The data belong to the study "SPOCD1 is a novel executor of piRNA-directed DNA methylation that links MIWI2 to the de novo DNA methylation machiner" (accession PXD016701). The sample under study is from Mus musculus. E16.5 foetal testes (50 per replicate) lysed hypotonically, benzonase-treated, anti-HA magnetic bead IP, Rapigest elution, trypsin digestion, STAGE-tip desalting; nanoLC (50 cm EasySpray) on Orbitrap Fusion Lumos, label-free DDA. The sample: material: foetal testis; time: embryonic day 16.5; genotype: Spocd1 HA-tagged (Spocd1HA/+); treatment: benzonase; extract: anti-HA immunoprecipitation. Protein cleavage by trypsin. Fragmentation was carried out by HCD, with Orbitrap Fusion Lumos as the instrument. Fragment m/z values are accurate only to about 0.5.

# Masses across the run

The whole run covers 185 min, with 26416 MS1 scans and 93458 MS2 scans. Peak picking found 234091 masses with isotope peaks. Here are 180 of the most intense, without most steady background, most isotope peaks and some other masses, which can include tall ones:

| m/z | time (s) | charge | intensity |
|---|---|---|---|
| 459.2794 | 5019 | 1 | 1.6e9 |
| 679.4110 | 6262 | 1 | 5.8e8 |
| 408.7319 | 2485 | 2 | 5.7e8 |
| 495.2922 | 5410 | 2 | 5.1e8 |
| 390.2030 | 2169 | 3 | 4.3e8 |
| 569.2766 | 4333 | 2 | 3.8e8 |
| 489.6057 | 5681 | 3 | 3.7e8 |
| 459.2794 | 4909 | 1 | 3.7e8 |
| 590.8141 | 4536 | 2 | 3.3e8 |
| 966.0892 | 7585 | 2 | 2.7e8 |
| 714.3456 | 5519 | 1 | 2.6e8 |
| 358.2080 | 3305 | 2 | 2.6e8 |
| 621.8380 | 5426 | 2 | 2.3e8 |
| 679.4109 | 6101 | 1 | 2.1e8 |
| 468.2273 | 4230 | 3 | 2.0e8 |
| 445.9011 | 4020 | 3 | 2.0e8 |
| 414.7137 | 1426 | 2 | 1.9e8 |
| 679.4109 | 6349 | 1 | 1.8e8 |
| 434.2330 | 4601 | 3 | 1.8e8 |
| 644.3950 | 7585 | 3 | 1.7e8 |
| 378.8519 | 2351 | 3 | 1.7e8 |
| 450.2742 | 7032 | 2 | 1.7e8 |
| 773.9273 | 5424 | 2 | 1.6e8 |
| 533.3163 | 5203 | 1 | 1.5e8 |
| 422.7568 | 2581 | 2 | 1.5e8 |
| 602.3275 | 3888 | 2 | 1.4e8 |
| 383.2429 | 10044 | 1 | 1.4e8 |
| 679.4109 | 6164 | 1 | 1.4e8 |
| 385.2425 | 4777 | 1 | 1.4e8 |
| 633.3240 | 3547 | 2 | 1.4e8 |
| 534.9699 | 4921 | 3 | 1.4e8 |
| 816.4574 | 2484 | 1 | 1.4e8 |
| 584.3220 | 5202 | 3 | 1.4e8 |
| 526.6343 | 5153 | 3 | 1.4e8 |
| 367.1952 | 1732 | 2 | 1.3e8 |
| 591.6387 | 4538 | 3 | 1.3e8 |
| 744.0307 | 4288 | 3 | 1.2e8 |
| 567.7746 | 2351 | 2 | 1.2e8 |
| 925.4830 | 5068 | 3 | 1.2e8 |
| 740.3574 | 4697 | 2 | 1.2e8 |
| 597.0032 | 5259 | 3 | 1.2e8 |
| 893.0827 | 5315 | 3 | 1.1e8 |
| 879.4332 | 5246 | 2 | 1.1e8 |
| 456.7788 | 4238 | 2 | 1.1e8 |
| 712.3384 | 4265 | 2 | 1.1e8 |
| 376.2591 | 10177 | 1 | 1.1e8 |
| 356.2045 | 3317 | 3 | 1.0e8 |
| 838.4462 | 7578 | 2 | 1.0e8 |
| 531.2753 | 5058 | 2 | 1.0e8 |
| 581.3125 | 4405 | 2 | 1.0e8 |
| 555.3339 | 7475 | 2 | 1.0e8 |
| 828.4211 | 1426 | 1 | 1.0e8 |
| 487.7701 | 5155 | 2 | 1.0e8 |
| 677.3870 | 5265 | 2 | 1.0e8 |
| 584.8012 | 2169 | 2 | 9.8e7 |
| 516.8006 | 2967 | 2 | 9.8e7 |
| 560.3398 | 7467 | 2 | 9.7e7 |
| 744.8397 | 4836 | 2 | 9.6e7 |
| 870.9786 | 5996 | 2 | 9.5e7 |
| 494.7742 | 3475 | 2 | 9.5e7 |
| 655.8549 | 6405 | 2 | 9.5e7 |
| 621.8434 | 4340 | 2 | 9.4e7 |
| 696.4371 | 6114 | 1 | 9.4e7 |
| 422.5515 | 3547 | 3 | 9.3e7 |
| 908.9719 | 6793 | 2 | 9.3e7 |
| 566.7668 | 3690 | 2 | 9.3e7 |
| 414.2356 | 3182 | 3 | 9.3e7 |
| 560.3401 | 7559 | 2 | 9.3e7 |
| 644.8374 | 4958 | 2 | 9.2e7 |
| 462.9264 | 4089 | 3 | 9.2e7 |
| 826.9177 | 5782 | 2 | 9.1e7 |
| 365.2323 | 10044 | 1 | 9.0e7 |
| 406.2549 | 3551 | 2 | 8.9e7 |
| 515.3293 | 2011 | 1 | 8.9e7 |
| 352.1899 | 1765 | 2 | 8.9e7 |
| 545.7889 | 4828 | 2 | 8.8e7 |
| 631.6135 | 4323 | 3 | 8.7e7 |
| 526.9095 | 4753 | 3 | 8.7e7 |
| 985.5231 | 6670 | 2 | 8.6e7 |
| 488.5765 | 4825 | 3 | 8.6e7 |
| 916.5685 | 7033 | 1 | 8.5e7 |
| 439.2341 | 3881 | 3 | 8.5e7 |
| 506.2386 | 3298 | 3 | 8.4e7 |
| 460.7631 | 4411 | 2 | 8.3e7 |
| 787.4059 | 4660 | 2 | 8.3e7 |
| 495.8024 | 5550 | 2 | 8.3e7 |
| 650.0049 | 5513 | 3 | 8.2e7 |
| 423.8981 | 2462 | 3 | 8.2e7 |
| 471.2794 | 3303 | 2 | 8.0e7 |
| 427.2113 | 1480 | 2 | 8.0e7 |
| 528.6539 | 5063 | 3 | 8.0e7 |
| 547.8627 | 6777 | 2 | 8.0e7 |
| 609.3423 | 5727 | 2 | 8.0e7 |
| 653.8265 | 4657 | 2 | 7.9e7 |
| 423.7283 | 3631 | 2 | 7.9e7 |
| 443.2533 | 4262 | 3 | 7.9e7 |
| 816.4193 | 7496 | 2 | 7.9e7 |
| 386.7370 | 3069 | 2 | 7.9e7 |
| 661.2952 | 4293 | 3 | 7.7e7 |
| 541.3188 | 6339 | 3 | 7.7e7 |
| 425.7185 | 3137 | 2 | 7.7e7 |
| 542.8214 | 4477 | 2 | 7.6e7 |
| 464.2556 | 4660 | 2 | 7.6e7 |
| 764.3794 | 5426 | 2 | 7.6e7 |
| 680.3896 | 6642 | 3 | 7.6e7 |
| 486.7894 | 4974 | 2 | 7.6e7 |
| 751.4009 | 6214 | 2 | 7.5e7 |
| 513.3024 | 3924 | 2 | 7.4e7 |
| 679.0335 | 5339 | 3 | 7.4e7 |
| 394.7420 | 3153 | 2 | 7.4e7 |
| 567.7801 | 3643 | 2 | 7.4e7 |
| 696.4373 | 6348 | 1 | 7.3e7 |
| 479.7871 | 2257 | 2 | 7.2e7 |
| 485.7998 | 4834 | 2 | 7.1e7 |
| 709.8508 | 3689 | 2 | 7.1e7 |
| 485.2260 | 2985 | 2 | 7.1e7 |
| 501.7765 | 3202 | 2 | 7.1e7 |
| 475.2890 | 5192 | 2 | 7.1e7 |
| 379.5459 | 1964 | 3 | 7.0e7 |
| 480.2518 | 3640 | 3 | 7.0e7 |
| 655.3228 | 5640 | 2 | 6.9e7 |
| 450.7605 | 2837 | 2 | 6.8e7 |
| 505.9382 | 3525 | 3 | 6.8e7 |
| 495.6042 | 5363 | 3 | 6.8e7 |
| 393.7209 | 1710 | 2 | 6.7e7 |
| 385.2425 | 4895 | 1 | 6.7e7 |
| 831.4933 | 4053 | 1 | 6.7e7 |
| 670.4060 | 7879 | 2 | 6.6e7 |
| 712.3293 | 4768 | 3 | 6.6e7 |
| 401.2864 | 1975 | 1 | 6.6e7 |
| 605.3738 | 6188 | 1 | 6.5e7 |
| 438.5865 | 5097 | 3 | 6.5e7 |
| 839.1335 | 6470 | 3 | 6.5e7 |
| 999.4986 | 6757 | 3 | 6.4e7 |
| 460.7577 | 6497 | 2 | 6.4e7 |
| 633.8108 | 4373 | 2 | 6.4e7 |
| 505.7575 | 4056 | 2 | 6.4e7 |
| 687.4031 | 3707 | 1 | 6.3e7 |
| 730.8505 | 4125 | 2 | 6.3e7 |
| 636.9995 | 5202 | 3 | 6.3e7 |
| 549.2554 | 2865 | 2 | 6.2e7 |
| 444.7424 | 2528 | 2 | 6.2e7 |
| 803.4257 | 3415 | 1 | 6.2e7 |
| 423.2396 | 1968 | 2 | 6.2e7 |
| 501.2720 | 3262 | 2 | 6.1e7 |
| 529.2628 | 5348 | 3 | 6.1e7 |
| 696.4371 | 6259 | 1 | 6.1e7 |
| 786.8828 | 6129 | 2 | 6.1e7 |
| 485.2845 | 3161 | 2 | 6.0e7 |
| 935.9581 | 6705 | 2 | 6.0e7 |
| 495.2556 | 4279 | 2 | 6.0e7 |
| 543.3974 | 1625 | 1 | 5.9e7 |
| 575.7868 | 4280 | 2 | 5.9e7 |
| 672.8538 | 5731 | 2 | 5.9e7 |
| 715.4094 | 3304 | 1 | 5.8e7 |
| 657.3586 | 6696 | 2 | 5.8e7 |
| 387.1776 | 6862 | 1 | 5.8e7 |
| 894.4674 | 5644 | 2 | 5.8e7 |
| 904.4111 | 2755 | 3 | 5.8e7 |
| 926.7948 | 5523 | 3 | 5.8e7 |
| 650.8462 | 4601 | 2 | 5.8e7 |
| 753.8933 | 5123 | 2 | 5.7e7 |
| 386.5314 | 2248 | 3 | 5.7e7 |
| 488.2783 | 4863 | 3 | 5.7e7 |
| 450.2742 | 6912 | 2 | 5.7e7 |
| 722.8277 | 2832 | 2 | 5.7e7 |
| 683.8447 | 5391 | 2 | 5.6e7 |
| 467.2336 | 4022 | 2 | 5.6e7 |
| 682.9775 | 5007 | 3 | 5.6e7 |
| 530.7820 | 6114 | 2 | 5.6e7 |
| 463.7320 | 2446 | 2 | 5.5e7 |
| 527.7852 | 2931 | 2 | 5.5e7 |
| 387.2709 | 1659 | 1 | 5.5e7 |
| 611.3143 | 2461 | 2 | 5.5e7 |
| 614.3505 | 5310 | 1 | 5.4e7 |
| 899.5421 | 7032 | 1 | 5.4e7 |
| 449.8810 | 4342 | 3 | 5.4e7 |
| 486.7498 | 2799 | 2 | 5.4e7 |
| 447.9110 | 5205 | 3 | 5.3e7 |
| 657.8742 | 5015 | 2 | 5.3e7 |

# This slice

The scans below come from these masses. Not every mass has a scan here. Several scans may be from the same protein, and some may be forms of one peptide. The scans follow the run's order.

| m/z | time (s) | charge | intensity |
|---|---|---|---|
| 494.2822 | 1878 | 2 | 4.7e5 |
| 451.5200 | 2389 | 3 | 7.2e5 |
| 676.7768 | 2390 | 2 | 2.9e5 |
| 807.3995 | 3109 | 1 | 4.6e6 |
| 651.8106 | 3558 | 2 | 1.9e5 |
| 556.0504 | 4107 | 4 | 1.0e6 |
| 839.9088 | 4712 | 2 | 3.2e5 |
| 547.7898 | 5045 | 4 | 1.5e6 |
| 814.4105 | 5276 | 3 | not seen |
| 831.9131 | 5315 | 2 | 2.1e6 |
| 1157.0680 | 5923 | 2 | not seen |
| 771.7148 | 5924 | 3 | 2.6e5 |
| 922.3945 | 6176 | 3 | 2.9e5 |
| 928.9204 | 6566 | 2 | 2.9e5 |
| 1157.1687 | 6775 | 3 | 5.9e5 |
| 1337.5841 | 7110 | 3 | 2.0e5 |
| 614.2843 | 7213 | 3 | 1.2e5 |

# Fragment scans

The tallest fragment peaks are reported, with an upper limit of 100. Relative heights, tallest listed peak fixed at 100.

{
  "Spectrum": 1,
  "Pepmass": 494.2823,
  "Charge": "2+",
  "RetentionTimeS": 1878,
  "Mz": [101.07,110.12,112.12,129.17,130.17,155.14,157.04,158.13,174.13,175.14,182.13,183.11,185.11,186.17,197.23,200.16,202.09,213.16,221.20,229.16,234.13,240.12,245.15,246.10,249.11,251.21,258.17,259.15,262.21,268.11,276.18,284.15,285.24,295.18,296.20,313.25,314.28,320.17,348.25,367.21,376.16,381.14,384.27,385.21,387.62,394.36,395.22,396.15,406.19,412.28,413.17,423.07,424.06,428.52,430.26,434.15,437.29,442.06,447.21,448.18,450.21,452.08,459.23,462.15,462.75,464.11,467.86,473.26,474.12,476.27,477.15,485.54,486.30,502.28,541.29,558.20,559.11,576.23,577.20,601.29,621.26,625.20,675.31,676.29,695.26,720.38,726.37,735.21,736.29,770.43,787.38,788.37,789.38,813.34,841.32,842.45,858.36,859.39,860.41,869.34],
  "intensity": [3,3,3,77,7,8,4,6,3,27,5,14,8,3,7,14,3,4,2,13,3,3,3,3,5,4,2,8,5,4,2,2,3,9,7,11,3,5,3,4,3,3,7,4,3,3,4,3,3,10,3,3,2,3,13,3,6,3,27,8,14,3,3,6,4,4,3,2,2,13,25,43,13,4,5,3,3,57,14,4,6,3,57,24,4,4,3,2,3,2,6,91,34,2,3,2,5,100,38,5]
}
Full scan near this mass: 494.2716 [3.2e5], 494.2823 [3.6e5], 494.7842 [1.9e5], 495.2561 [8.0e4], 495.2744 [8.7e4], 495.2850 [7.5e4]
Interpretation: KALVEGQSR
Confidence in the match: 99%
Source protein: Dead end protein homolog 1 (Dnd1, Q6VY05)
Assigned peaks:
y8	859.39
y7	788.37
y5	576.23
y6	675.31
precursor-H2O 2+	485.54
y8 isotope	860.41
y7 isotope	789.38
y4	447.21
y1	175.14
y6 isotope	676.29
y5 isotope	577.20
b2	200.16
b2-NH3	183.11
y8 2+ or y4-NH3	430.26
b3	313.25
b4	412.28
b3-H2O	295.18
y4 isotope	448.18
y2	262.21
b2-H2O	182.13
b5	541.29
y1-H2O	157.04
y5-H2O	558.20
b4 isotope	413.17
a3	285.24
b7	726.37
a1	101.07
b8	813.34
y7-H2O	770.43

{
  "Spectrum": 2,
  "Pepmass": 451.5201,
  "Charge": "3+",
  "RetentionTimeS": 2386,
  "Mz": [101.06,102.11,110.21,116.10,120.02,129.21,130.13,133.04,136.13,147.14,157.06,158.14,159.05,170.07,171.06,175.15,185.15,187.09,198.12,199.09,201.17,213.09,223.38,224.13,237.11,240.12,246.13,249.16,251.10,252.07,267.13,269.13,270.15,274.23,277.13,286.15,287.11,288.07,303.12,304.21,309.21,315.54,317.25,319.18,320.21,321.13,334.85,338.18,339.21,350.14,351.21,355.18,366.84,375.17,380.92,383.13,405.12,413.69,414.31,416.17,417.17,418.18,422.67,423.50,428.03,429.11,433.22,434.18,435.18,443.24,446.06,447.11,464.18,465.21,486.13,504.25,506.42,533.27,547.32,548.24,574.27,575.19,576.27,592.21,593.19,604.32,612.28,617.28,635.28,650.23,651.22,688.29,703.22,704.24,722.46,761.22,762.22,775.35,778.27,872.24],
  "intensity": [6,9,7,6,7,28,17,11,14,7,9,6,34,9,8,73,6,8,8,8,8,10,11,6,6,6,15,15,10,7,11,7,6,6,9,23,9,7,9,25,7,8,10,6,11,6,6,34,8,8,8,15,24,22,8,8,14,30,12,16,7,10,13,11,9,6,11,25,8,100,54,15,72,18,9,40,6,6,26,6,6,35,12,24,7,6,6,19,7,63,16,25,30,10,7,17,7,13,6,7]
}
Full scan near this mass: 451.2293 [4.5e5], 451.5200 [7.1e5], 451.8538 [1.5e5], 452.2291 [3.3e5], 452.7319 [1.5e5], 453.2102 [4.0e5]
Interpretation: REC[+57.0215]EQWC[+57.0215]ER
Confidence in the match: 99%
Source protein: Dead end protein homolog 1 (Dnd1, Q6VY05)
Assigned peaks:
y1	175.15
y3	464.18
y4	650.23
b4	575.19
W immonium	159.05
b5	703.22
y2	304.21
b2	286.15
y3 isotope	465.21
y4 isotope	651.22
b4 isotope	576.27
b5 isotope	704.24
a3	418.18
y1-H2O	157.06
b2-NH3	269.13
y5	778.27

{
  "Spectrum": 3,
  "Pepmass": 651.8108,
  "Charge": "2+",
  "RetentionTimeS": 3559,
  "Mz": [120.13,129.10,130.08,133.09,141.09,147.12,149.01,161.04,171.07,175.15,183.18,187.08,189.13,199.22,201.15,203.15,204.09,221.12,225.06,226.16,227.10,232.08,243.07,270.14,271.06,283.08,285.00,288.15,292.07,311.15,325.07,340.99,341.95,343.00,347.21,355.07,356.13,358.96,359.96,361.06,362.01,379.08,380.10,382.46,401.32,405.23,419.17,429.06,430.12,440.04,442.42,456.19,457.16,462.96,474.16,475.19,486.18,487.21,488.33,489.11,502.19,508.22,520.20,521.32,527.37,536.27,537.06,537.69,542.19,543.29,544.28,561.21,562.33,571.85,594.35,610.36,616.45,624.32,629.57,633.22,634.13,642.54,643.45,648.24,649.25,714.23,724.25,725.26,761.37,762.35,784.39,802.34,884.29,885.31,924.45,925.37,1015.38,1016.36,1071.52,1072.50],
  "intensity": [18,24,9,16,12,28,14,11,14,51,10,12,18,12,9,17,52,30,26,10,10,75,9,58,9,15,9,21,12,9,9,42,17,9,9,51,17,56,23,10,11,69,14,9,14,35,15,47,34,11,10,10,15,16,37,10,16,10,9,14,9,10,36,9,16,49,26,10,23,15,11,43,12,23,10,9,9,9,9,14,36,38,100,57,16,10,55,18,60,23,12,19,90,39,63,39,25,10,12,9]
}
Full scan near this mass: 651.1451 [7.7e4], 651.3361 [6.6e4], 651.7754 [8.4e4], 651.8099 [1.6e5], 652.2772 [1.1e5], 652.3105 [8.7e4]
Interpretation: C[+57.0215]AFYLKDTER
Confidence in the match: 99%
Source protein: Recombining binding protein suppressor of hairless (Rbpj, P31266)
Assigned peaks:
b2	232.08
b3	379.08
y7	924.45
y6	761.37
y5	648.24
a2	204.09
y1	175.15
y8 2+	536.27
y7 isotope	925.37
precursor-H2O 2+	642.54
y4	520.20
y3	405.23
y9 2+	571.85
y6 isotope	762.35
b4	542.19
F immonium	120.13
a1	133.09
y5 isotope	649.25
b3 isotope	380.10
y8	1071.52
y8 isotope	1072.50
y4 isotope	521.32
y4-H2O	502.19

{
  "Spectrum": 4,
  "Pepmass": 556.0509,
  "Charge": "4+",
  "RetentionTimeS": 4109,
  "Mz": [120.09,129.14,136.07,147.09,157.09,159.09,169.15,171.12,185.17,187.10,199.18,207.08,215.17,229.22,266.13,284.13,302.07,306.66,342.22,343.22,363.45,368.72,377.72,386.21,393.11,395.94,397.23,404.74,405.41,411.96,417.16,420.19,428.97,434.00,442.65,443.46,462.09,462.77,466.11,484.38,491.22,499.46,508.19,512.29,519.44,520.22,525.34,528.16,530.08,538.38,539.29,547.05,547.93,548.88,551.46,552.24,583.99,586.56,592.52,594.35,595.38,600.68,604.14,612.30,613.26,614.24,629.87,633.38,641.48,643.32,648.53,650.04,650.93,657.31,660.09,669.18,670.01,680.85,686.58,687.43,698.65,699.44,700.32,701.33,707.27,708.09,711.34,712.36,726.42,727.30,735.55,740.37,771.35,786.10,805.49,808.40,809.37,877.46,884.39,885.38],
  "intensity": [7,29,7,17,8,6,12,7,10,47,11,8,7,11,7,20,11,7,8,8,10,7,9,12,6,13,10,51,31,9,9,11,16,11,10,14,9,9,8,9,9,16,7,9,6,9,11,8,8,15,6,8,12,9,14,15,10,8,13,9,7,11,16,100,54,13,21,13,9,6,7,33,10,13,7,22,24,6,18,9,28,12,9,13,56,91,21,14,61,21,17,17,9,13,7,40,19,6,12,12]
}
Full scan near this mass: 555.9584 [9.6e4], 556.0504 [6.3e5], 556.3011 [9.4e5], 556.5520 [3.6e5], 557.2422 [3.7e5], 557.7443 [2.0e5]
Interpretation: KVDKQTALLDADDPVSQLHK
Confidence in the match: 99%
Source protein: Recombining binding protein suppressor of hairless (Rbpj, P31266)
Assigned peaks:
y5	612.30
b13 2+	707.27
y5 isotope	613.26
y7 2+	404.74
y7	808.40
b12 2+	650.04
y6	711.34
y2	284.13
y7 isotope	809.37
y1	147.09
b9 2+	499.46
b11 2+	592.52
b7 2+	386.21
b8	884.39
y4	525.34
y3	397.23
b7	771.35
b15 2+	805.49
y2-H2O	266.13
y5 2+	306.66

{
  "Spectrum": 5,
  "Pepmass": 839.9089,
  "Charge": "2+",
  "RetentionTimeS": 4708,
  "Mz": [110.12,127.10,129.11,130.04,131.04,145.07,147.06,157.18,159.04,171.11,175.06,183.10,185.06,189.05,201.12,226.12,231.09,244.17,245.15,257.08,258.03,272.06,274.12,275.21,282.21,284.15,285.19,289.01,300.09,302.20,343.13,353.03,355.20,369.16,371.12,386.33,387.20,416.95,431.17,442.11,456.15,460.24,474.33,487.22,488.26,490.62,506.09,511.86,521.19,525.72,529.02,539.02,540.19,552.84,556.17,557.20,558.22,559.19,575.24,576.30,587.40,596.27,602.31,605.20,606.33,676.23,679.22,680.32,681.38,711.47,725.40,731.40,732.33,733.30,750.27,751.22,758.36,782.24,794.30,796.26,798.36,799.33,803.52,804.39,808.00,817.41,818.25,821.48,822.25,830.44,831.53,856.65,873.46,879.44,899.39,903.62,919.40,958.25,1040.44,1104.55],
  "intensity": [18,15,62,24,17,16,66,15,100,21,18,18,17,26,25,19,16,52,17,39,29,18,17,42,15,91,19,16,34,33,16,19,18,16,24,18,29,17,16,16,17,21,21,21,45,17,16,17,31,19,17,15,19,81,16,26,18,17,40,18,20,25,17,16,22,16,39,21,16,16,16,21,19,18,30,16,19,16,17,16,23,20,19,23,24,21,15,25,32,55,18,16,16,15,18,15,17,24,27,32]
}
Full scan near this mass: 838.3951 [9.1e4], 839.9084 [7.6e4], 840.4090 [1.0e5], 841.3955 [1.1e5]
Interpretation: TSLWSPGAEAGTM[+15.9949]VKQ
Confidence in the match: 99%
Source protein: Dead end protein homolog 1 (Dnd1, Q6VY05)
Assigned peaks:
W immonium	159.04
b3-H2O	284.15
y11 2+	552.84
y1	147.06
y1-H2O	129.11
b4	488.26
y2	275.21
b5	575.24
y6	679.22
y2-H2O	257.08
b3	302.20
y11	1104.55
y4	521.19
y7	750.27
b2	189.05
b5-H2O	557.20
y12 2+	596.27
a4	460.24
b2-H2O	171.11
y6 isotope	680.32
b5 isotope	576.30
a3	274.12
y7 isotope	751.22
y8	879.44

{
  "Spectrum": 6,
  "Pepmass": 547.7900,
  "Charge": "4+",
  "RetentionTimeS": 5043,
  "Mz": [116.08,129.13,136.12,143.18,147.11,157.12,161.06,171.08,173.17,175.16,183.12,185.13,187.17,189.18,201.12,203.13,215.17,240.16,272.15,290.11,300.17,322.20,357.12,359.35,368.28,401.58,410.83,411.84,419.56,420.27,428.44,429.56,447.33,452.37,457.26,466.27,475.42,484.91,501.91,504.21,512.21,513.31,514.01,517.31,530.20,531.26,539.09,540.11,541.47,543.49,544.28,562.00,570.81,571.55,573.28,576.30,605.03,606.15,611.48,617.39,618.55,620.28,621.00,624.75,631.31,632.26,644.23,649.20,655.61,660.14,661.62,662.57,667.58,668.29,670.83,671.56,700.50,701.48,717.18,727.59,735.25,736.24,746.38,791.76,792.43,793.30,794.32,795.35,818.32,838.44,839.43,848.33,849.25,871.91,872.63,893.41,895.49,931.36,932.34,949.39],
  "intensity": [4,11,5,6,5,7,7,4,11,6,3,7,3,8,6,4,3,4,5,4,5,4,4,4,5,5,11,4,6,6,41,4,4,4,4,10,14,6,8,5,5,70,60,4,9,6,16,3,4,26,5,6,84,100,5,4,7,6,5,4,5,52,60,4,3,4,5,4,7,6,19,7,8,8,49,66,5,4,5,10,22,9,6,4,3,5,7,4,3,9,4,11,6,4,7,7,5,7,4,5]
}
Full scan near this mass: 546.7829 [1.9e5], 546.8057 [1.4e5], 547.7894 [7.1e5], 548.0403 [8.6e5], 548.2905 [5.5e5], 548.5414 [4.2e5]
Interpretation: STEKC[+57.0215]ELTVDGLPLSLNRR
Confidence in the match: 99%
Source protein: Dead end protein homolog 1 (Dnd1, Q6VY05)
Assigned peaks:
y10 2+	570.81
y9 2+	513.31
y11 2+	620.28
y12 2+	670.83
y7 2+	428.44
precursor-H2O 4+	543.49
b6	735.25
b8 2+	475.42
b7	848.33
y13 2+	727.59
b6 isotope	736.24
y7-NH3	838.44
b2	189.18
y1	175.16
b7 isotope	849.25
b8	949.39
y7-NH3 isotope	839.43

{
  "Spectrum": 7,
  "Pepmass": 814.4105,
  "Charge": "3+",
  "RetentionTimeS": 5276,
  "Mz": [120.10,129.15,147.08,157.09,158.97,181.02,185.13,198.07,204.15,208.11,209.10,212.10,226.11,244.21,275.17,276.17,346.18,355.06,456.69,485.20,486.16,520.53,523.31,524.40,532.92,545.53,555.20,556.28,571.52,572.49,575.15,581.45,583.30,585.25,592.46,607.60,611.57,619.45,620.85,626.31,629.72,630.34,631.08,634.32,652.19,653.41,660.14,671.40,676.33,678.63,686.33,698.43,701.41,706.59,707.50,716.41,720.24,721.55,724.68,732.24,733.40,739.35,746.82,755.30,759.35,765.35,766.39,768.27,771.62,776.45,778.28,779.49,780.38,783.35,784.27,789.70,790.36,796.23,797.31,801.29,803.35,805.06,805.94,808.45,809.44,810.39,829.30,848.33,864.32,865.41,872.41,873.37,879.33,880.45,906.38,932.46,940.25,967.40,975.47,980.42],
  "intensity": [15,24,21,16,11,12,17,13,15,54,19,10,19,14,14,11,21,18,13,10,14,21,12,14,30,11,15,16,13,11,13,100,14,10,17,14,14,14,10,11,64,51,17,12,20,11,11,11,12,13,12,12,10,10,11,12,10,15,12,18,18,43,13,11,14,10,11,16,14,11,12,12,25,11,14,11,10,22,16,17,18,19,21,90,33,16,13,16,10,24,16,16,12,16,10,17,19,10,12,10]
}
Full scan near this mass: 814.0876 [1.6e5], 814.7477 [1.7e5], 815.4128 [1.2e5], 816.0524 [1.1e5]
Interpretation: KYGGPPPGWVGSPPPSGSEVYIGR
Confidence in the match: 70%
Next best: GKTISLADFLAEDGGTGGGSTYVPK (confidence 10%)
More than one peptide fits the precursor and some of the fragments.
Source protein: Dead end protein homolog 1 (Dnd1, Q6VY05), if the peptide is right
Assigned peaks under the best match:
y11 2+	581.45
precursor-H2O 3+	808.45
y12 2+	629.72
y10 2+	532.92
b12 2+	592.46
y8	880.45
W immonium	158.97
y9 or b20 2+	967.40

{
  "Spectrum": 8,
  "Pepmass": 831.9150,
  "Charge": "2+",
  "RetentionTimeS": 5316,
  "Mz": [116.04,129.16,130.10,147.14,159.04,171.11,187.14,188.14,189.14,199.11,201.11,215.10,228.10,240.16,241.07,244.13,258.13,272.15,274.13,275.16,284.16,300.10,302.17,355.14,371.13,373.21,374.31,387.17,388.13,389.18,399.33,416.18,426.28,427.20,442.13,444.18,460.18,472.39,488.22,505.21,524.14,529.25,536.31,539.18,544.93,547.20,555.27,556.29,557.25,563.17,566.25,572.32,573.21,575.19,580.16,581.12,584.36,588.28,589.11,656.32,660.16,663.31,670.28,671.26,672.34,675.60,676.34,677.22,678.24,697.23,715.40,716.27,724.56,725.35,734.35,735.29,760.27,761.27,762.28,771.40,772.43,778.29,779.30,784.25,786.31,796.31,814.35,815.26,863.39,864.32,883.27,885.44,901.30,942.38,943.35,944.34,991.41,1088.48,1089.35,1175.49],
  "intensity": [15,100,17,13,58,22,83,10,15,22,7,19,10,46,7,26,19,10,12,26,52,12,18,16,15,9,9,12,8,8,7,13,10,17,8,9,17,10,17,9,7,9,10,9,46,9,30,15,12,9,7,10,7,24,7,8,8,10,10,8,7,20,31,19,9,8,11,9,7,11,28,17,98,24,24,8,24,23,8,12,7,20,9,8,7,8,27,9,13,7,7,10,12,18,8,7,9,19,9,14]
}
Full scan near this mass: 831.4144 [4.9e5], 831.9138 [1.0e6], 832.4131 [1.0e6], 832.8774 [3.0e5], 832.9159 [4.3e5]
Relative to scan 5, this peptide measures about 15.99 Da lighter. Shared peaks include scan 5's b2, b3, b4, b5, y1 and y2. Moved by the same mass: that scan's y4 to 505.21, y6 to 663.31, y7 to 734.35, y8 to 863.39, y11 to 1088.48.
Interpretation: TSLWSPGAEAGTMVKQ
Confidence in the match: 99%
Source protein: Dead end protein homolog 1 (Dnd1, Q6VY05)
Assigned peaks:
y1-H2O	129.16
W immonium	159.04
b3-H2O	284.16
y11 2+	544.93
y2	275.16
y7	734.35
b5	575.19
b2-H2O	171.11
y6	663.31
y2-NH3	258.13
y11	1088.48
b3	302.17
b4	488.22
a4	460.18
b2	189.14
y12	1175.49
y1	147.14
y8	863.39
a3	274.13
y5-H2O or y12 2+	588.28
y4	505.21
a5	547.20
y10	991.41
y3	374.31
y11 isotope	1089.35
y7 isotope	735.29
y8 isotope	864.32

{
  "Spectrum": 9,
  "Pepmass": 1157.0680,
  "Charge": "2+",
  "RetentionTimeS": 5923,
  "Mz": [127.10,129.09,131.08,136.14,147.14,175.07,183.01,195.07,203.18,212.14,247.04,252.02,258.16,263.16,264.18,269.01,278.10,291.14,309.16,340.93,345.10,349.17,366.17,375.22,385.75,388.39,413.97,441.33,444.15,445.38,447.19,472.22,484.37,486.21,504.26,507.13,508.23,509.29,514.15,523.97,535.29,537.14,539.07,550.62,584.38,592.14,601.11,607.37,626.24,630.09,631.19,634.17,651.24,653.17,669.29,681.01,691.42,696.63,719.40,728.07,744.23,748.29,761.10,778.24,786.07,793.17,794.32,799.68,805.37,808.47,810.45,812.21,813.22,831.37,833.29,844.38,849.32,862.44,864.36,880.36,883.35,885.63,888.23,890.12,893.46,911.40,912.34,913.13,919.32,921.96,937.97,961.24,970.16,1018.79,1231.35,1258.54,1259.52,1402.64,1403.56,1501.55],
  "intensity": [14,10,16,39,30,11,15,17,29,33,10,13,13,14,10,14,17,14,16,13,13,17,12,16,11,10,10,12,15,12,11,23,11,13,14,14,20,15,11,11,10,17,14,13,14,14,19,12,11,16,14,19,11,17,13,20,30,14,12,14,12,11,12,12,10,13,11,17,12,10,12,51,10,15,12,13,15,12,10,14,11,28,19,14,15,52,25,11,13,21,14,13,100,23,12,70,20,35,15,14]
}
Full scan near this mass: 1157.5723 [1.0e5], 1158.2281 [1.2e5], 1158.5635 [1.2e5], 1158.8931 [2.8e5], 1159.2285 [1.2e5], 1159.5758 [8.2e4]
Interpretation: YGGPPPGWVGSPPPSGSEVYIGR
Confidence in the match: 99%
Source protein: Dead end protein homolog 1 (Dnd1, Q6VY05)
Assigned peaks:
y19 2+	970.16
y12	1258.54
b9	911.40
b8	812.21
y14	1402.64
b9 isotope	912.34
b5	472.22
y12 isotope	1259.52
y4	508.23
b3	278.10
b4	375.22
a5	444.15
b9-H2O	893.46
y14 isotope	1403.56
y8	880.36
y16 2+	844.38
y3	345.10
y7-H2O	805.37
y5	607.37
y1	175.07
a9	883.35
b7	626.24
b8 isotope	813.22

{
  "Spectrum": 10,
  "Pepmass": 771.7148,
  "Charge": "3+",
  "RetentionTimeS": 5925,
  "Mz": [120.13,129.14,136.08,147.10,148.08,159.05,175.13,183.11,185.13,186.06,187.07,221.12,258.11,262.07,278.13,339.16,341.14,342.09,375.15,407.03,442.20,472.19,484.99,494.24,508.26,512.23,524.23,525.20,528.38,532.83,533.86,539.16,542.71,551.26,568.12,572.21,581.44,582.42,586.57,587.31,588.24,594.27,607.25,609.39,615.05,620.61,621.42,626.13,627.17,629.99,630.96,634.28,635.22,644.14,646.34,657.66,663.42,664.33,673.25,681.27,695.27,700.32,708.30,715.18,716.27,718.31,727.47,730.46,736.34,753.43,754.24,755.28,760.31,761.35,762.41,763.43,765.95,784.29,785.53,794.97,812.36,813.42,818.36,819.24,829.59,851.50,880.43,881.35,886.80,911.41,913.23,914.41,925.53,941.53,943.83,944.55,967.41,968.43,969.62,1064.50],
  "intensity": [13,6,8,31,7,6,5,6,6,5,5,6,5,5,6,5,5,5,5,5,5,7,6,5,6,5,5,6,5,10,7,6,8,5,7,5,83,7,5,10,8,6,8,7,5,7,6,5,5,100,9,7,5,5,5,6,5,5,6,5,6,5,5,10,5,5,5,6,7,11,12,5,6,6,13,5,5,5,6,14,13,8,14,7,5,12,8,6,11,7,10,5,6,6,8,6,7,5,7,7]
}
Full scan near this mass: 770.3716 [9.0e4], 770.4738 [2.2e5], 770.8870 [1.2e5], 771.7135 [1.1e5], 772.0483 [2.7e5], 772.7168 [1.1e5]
The same neutral mass as scan 9, at another charge and at about the same time. Recurring here: that scan's b4, b5, b8, b9, y1, y4, y5 and y8.
Interpretation: YGGPPPGWVGSPPPSGSEVYIGR
Confidence in the match: 99%
Source protein: Dead end protein homolog 1 (Dnd1, Q6VY05)
Assigned peaks:
y12 2+	629.99
y11 2+	581.44
b8	812.36
y10 2+	532.83
Y immonium	136.08
y5	607.25
y8	880.43
b8 isotope	813.42
b5	472.19
y10	1064.50
y6	736.34
b9	911.41
y9	967.41
b3	278.13
y4	508.26
W immonium	159.05
b2	221.12
y8 isotope	881.35
y1	175.13
b4	375.15

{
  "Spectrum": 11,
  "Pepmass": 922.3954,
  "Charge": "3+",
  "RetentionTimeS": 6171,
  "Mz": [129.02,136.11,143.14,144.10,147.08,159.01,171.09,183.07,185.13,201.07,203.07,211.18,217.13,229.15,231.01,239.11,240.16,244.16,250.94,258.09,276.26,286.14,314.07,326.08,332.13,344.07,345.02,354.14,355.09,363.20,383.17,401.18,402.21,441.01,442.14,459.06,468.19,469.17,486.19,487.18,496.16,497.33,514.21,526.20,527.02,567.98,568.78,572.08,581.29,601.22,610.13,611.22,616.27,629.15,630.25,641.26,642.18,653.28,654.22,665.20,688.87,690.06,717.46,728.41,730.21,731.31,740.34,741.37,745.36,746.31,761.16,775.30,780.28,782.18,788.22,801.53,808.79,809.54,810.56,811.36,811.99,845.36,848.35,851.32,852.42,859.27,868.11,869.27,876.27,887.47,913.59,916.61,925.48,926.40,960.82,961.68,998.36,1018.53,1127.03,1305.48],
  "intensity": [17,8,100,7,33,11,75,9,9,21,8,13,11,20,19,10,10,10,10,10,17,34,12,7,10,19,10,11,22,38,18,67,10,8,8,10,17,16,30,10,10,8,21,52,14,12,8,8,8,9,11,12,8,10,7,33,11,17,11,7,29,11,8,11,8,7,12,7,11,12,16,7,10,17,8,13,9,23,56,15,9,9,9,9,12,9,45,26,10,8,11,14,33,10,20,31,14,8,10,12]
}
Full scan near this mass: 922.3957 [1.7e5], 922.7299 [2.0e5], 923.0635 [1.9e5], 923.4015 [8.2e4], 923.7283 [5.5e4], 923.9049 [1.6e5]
Interpretation: GLDDLDTDADDGWAGLHEEVDYSEK
Confidence in the match: 99%
Source protein: Protein PRRC2B (Prrc2b, Q7TPM1)
Assigned peaks:
a2	143.14
b2	171.09
b4	401.18
y14 2+	810.56
y4	526.20
y15 2+	868.11
y3	363.20
b3	286.14
y1	147.08
y5	641.26
y16 2+	925.48
a5	486.19
y12 2+	688.87
b5	514.21
y17 2+	960.82
b4-H2O	383.17
y13 2+	782.18
y11 2+	653.28
y2	276.26
y8	998.36
y4 isotope	527.02
y11	1305.48
y6	740.34
b6-H2O	611.22
W immonium	159.01
y5 isotope	642.18
b4 isotope	402.21
a3 or y2-H2O	258.09
b8	845.36
y7-H2O	851.32
a6	601.22
y18 2+	1018.53
Y immonium	136.11
b7	730.21
y6 isotope	741.37

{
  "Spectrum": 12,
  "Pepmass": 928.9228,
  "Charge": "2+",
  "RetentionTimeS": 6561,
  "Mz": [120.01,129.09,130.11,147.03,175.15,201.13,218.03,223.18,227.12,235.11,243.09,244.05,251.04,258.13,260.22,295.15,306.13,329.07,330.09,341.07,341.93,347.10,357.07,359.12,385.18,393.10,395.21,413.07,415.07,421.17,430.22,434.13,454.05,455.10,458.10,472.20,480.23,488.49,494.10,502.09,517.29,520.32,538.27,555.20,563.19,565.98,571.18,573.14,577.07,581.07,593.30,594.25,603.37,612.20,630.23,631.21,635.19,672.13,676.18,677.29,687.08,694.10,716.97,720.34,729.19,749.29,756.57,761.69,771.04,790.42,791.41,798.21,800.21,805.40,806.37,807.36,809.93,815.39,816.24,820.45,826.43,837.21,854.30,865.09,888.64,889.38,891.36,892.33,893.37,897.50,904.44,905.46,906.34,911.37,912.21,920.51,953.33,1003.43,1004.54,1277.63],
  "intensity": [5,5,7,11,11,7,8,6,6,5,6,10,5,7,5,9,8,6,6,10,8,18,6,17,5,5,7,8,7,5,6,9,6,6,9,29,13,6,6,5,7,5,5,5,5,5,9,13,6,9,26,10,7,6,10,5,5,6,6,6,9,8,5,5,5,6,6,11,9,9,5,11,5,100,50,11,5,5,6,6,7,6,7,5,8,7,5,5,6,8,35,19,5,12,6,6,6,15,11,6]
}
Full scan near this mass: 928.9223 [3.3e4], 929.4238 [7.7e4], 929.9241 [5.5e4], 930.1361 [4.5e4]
Interpretation: C[+57.0215]GESM[+15.9949]LC[+57.0215]VVPDISAFR
Confidence in the match: 99%
Source protein: Recombining binding protein suppressor of hairless (Rbpj, P31266)
Assigned peaks:
y7	805.40
y7 isotope	806.37
y8	904.44
y5	593.30
y8 isotope	905.46
b3	347.10
y9	1003.43
y4	480.23
y9 isotope	1004.54
y1	175.15
y5 isotope	594.25
b4	434.13
b5	581.07
b2	218.03
b7	854.30
b6-H2O	676.18
b3-H2O	329.07
b8	953.33
F immonium	120.01
b5-H2O	563.19

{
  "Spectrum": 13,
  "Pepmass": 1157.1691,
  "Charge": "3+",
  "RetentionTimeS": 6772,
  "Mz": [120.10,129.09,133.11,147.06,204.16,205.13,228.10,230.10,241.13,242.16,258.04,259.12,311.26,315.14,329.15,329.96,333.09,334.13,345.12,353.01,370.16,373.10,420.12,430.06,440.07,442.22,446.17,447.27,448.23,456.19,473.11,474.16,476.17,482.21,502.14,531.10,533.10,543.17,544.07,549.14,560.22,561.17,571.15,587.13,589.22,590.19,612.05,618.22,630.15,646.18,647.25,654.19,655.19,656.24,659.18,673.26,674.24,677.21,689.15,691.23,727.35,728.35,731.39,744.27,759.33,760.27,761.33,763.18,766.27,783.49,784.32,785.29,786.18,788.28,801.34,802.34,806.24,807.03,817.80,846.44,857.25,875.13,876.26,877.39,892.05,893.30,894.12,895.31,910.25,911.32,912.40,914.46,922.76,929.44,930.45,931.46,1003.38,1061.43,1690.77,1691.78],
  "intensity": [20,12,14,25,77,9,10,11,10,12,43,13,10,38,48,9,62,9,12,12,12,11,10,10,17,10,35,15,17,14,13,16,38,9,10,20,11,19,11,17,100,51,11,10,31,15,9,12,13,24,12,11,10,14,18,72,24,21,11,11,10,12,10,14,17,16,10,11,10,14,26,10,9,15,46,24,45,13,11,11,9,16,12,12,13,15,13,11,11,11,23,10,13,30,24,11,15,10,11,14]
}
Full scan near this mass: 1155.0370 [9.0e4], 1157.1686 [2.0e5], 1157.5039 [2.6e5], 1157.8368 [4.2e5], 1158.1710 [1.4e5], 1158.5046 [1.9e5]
Interpretation: DGC[+57.0215]SEQESQPC[+57.0215]AFIGIGNSDQEMQQLNLEGK
Confidence in the match: 99%
Source protein: Recombining binding protein suppressor of hairless (Rbpj, P31266)
Assigned peaks:
y5	560.22
y2	204.16
y6	673.26
y3	333.09
y7	801.34
b7	806.24
y3-H2O or b3-H2O	315.14
y4	446.17
y8	929.44
y7-NH3	784.32
y1	147.06
y6 isotope	674.24
y7 isotope	802.34
y8-NH3	912.40
b6	677.21
F immonium	120.10
b5-H2O	531.10
y5-NH3	543.17
b6-H2O or y11 2+	659.18
b5	549.14
b8	893.30
y15 isotope	1691.78
y15	1690.77
y19 2+	1061.43
y7-NH3 isotope	785.29
b4	420.12

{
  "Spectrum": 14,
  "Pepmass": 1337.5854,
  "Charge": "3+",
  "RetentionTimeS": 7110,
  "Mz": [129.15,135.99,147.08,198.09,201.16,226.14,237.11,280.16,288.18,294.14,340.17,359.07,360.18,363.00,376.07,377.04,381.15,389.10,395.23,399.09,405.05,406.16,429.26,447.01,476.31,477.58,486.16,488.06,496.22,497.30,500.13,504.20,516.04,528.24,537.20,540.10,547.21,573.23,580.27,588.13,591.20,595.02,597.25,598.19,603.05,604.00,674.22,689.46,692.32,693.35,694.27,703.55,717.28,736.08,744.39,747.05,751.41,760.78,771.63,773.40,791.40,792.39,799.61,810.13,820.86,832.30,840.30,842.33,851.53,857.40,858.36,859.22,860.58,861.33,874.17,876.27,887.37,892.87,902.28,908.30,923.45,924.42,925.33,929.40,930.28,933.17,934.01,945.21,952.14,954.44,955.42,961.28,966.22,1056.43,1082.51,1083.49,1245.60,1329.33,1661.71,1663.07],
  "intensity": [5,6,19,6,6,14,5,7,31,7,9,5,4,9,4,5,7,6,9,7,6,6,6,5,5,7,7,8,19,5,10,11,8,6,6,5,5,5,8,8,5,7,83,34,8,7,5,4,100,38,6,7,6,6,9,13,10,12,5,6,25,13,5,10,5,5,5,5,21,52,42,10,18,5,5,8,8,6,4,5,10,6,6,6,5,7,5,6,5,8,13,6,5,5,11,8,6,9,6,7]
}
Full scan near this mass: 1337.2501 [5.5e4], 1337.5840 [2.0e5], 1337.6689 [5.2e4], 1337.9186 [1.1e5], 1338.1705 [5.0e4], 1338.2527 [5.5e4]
Interpretation: DGQSC[+57.0215]QAEC[+57.0215]SSELYTEPSGYVSSLEYPQPYPPDLR picked at isotope +1
Confidence in the match: 90%
Source protein: Complement C1r-A subcomponent (C1ra, Q8CG16) (or a close relative)
Assigned peaks:
y5	597.25
y7	857.40
y5 isotope	598.19
y2	288.18
y9	1082.51
b16 2+	923.45
y4	500.13
y12 2+	744.39
b8	876.27
y5-NH3	580.27
y9 isotope	1083.49
y10	1245.60
y7 2+	429.26
y14	1661.71
Y immonium	135.99

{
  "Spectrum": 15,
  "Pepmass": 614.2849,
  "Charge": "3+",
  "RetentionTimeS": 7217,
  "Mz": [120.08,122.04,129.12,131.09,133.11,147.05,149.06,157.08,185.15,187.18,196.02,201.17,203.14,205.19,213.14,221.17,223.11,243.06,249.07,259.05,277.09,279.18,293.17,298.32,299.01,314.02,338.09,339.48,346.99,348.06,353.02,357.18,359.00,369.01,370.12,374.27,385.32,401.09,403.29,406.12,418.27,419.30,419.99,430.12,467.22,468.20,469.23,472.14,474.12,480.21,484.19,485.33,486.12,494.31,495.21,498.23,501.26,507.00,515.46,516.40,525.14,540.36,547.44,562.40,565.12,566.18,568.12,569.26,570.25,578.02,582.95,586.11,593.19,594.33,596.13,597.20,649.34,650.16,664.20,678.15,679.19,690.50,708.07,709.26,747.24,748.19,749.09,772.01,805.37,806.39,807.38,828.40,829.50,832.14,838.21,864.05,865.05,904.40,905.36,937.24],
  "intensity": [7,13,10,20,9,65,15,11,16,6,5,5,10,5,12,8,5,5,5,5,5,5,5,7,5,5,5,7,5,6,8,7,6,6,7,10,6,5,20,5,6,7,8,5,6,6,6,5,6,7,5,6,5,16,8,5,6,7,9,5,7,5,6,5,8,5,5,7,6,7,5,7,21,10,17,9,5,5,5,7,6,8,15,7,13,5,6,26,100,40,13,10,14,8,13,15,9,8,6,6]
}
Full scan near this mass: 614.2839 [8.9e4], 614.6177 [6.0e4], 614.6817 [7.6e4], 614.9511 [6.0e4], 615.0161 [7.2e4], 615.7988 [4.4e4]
Against scan 12, the neutral mass is about 16.00 Da lighter. Shared peaks include scan 12's b3, y4, y5, y7 and y8. Moved by the same mass: that scan's b5 to 565.12, b7 to 838.21, b8 to 937.24.
Interpretation: C[+57.0215]GESMLC[+57.0215]VVPDISAFR
Confidence in the match: 99%
Source protein: Recombining binding protein suppressor of hairless (Rbpj, P31266)
Assigned peaks:
y7	805.37
y7 isotope	806.39
y5	593.19
y7 2+	403.29
y6	708.07
b7	838.21
y1-H2O	157.08
y5 isotope	594.33
y8	904.40
b5	565.12
F immonium	120.08
y6 isotope	709.26
b6	678.15
y4	480.21
b8	937.24
b3	346.99

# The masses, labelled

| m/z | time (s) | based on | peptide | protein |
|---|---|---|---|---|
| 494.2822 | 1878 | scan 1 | KALVEGQSR | Dnd1 |
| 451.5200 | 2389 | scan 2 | REC[+57.0215]EQWC[+57.0215]ER | Dnd1 |
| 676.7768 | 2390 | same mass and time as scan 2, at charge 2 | REC[+57.0215]EQWC[+57.0215]ER | Dnd1 |
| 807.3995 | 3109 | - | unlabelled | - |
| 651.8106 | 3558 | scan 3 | C[+57.0215]AFYLKDTER | Rbpj |
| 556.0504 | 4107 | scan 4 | KVDKQTALLDADDPVSQLHK | Rbpj |
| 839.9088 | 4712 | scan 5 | TSLWSPGAEAGTM[+15.9949]VKQ | Dnd1 |
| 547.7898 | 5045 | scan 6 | STEKC[+57.0215]ELTVDGLPLSLNRR | Dnd1 |
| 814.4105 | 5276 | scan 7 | KYGGPPPGWVGSPPPSGSEVYIGR (uncertain) | Dnd1, if the peptide is right |
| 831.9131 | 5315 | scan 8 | TSLWSPGAEAGTMVKQ | Dnd1 |
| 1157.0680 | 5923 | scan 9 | YGGPPPGWVGSPPPSGSEVYIGR | Dnd1 |
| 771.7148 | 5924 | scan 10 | YGGPPPGWVGSPPPSGSEVYIGR | Dnd1 |
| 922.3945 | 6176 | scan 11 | GLDDLDTDADDGWAGLHEEVDYSEK | Prrc2b |
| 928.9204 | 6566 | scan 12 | C[+57.0215]GESM[+15.9949]LC[+57.0215]VVPDISAFR | Rbpj |
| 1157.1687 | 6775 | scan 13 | DGC[+57.0215]SEQESQPC[+57.0215]AFIGIGNSDQEMQQLNLEGK | Rbpj |
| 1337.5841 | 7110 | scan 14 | DGQSC[+57.0215]QAEC[+57.0215]SSELYTEPSGYVSSLEYPQPYPPDLR picked at isotope +1 | C1ra (or a close relative) |
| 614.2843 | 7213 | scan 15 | C[+57.0215]GESMLC[+57.0215]VVPDISAFR | Rbpj |

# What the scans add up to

- Scans 1, 2, 5, 6, 8, 9 and 10: 5 peptides of Dead end protein homolog 1 (Dnd1, Q6VY05). These scans cover residues 5-13, 42-64, 134-152, 197-205 and 337-352 of its 352 residues. Scan 7 may belong here too.
- Scans 3, 4, 12, 13 and 15: 4 peptides of Recombining binding protein suppressor of hairless (Rbpj, P31266). These scans cover residues 116-146, 292-321 and 423-438 of its 526 residues.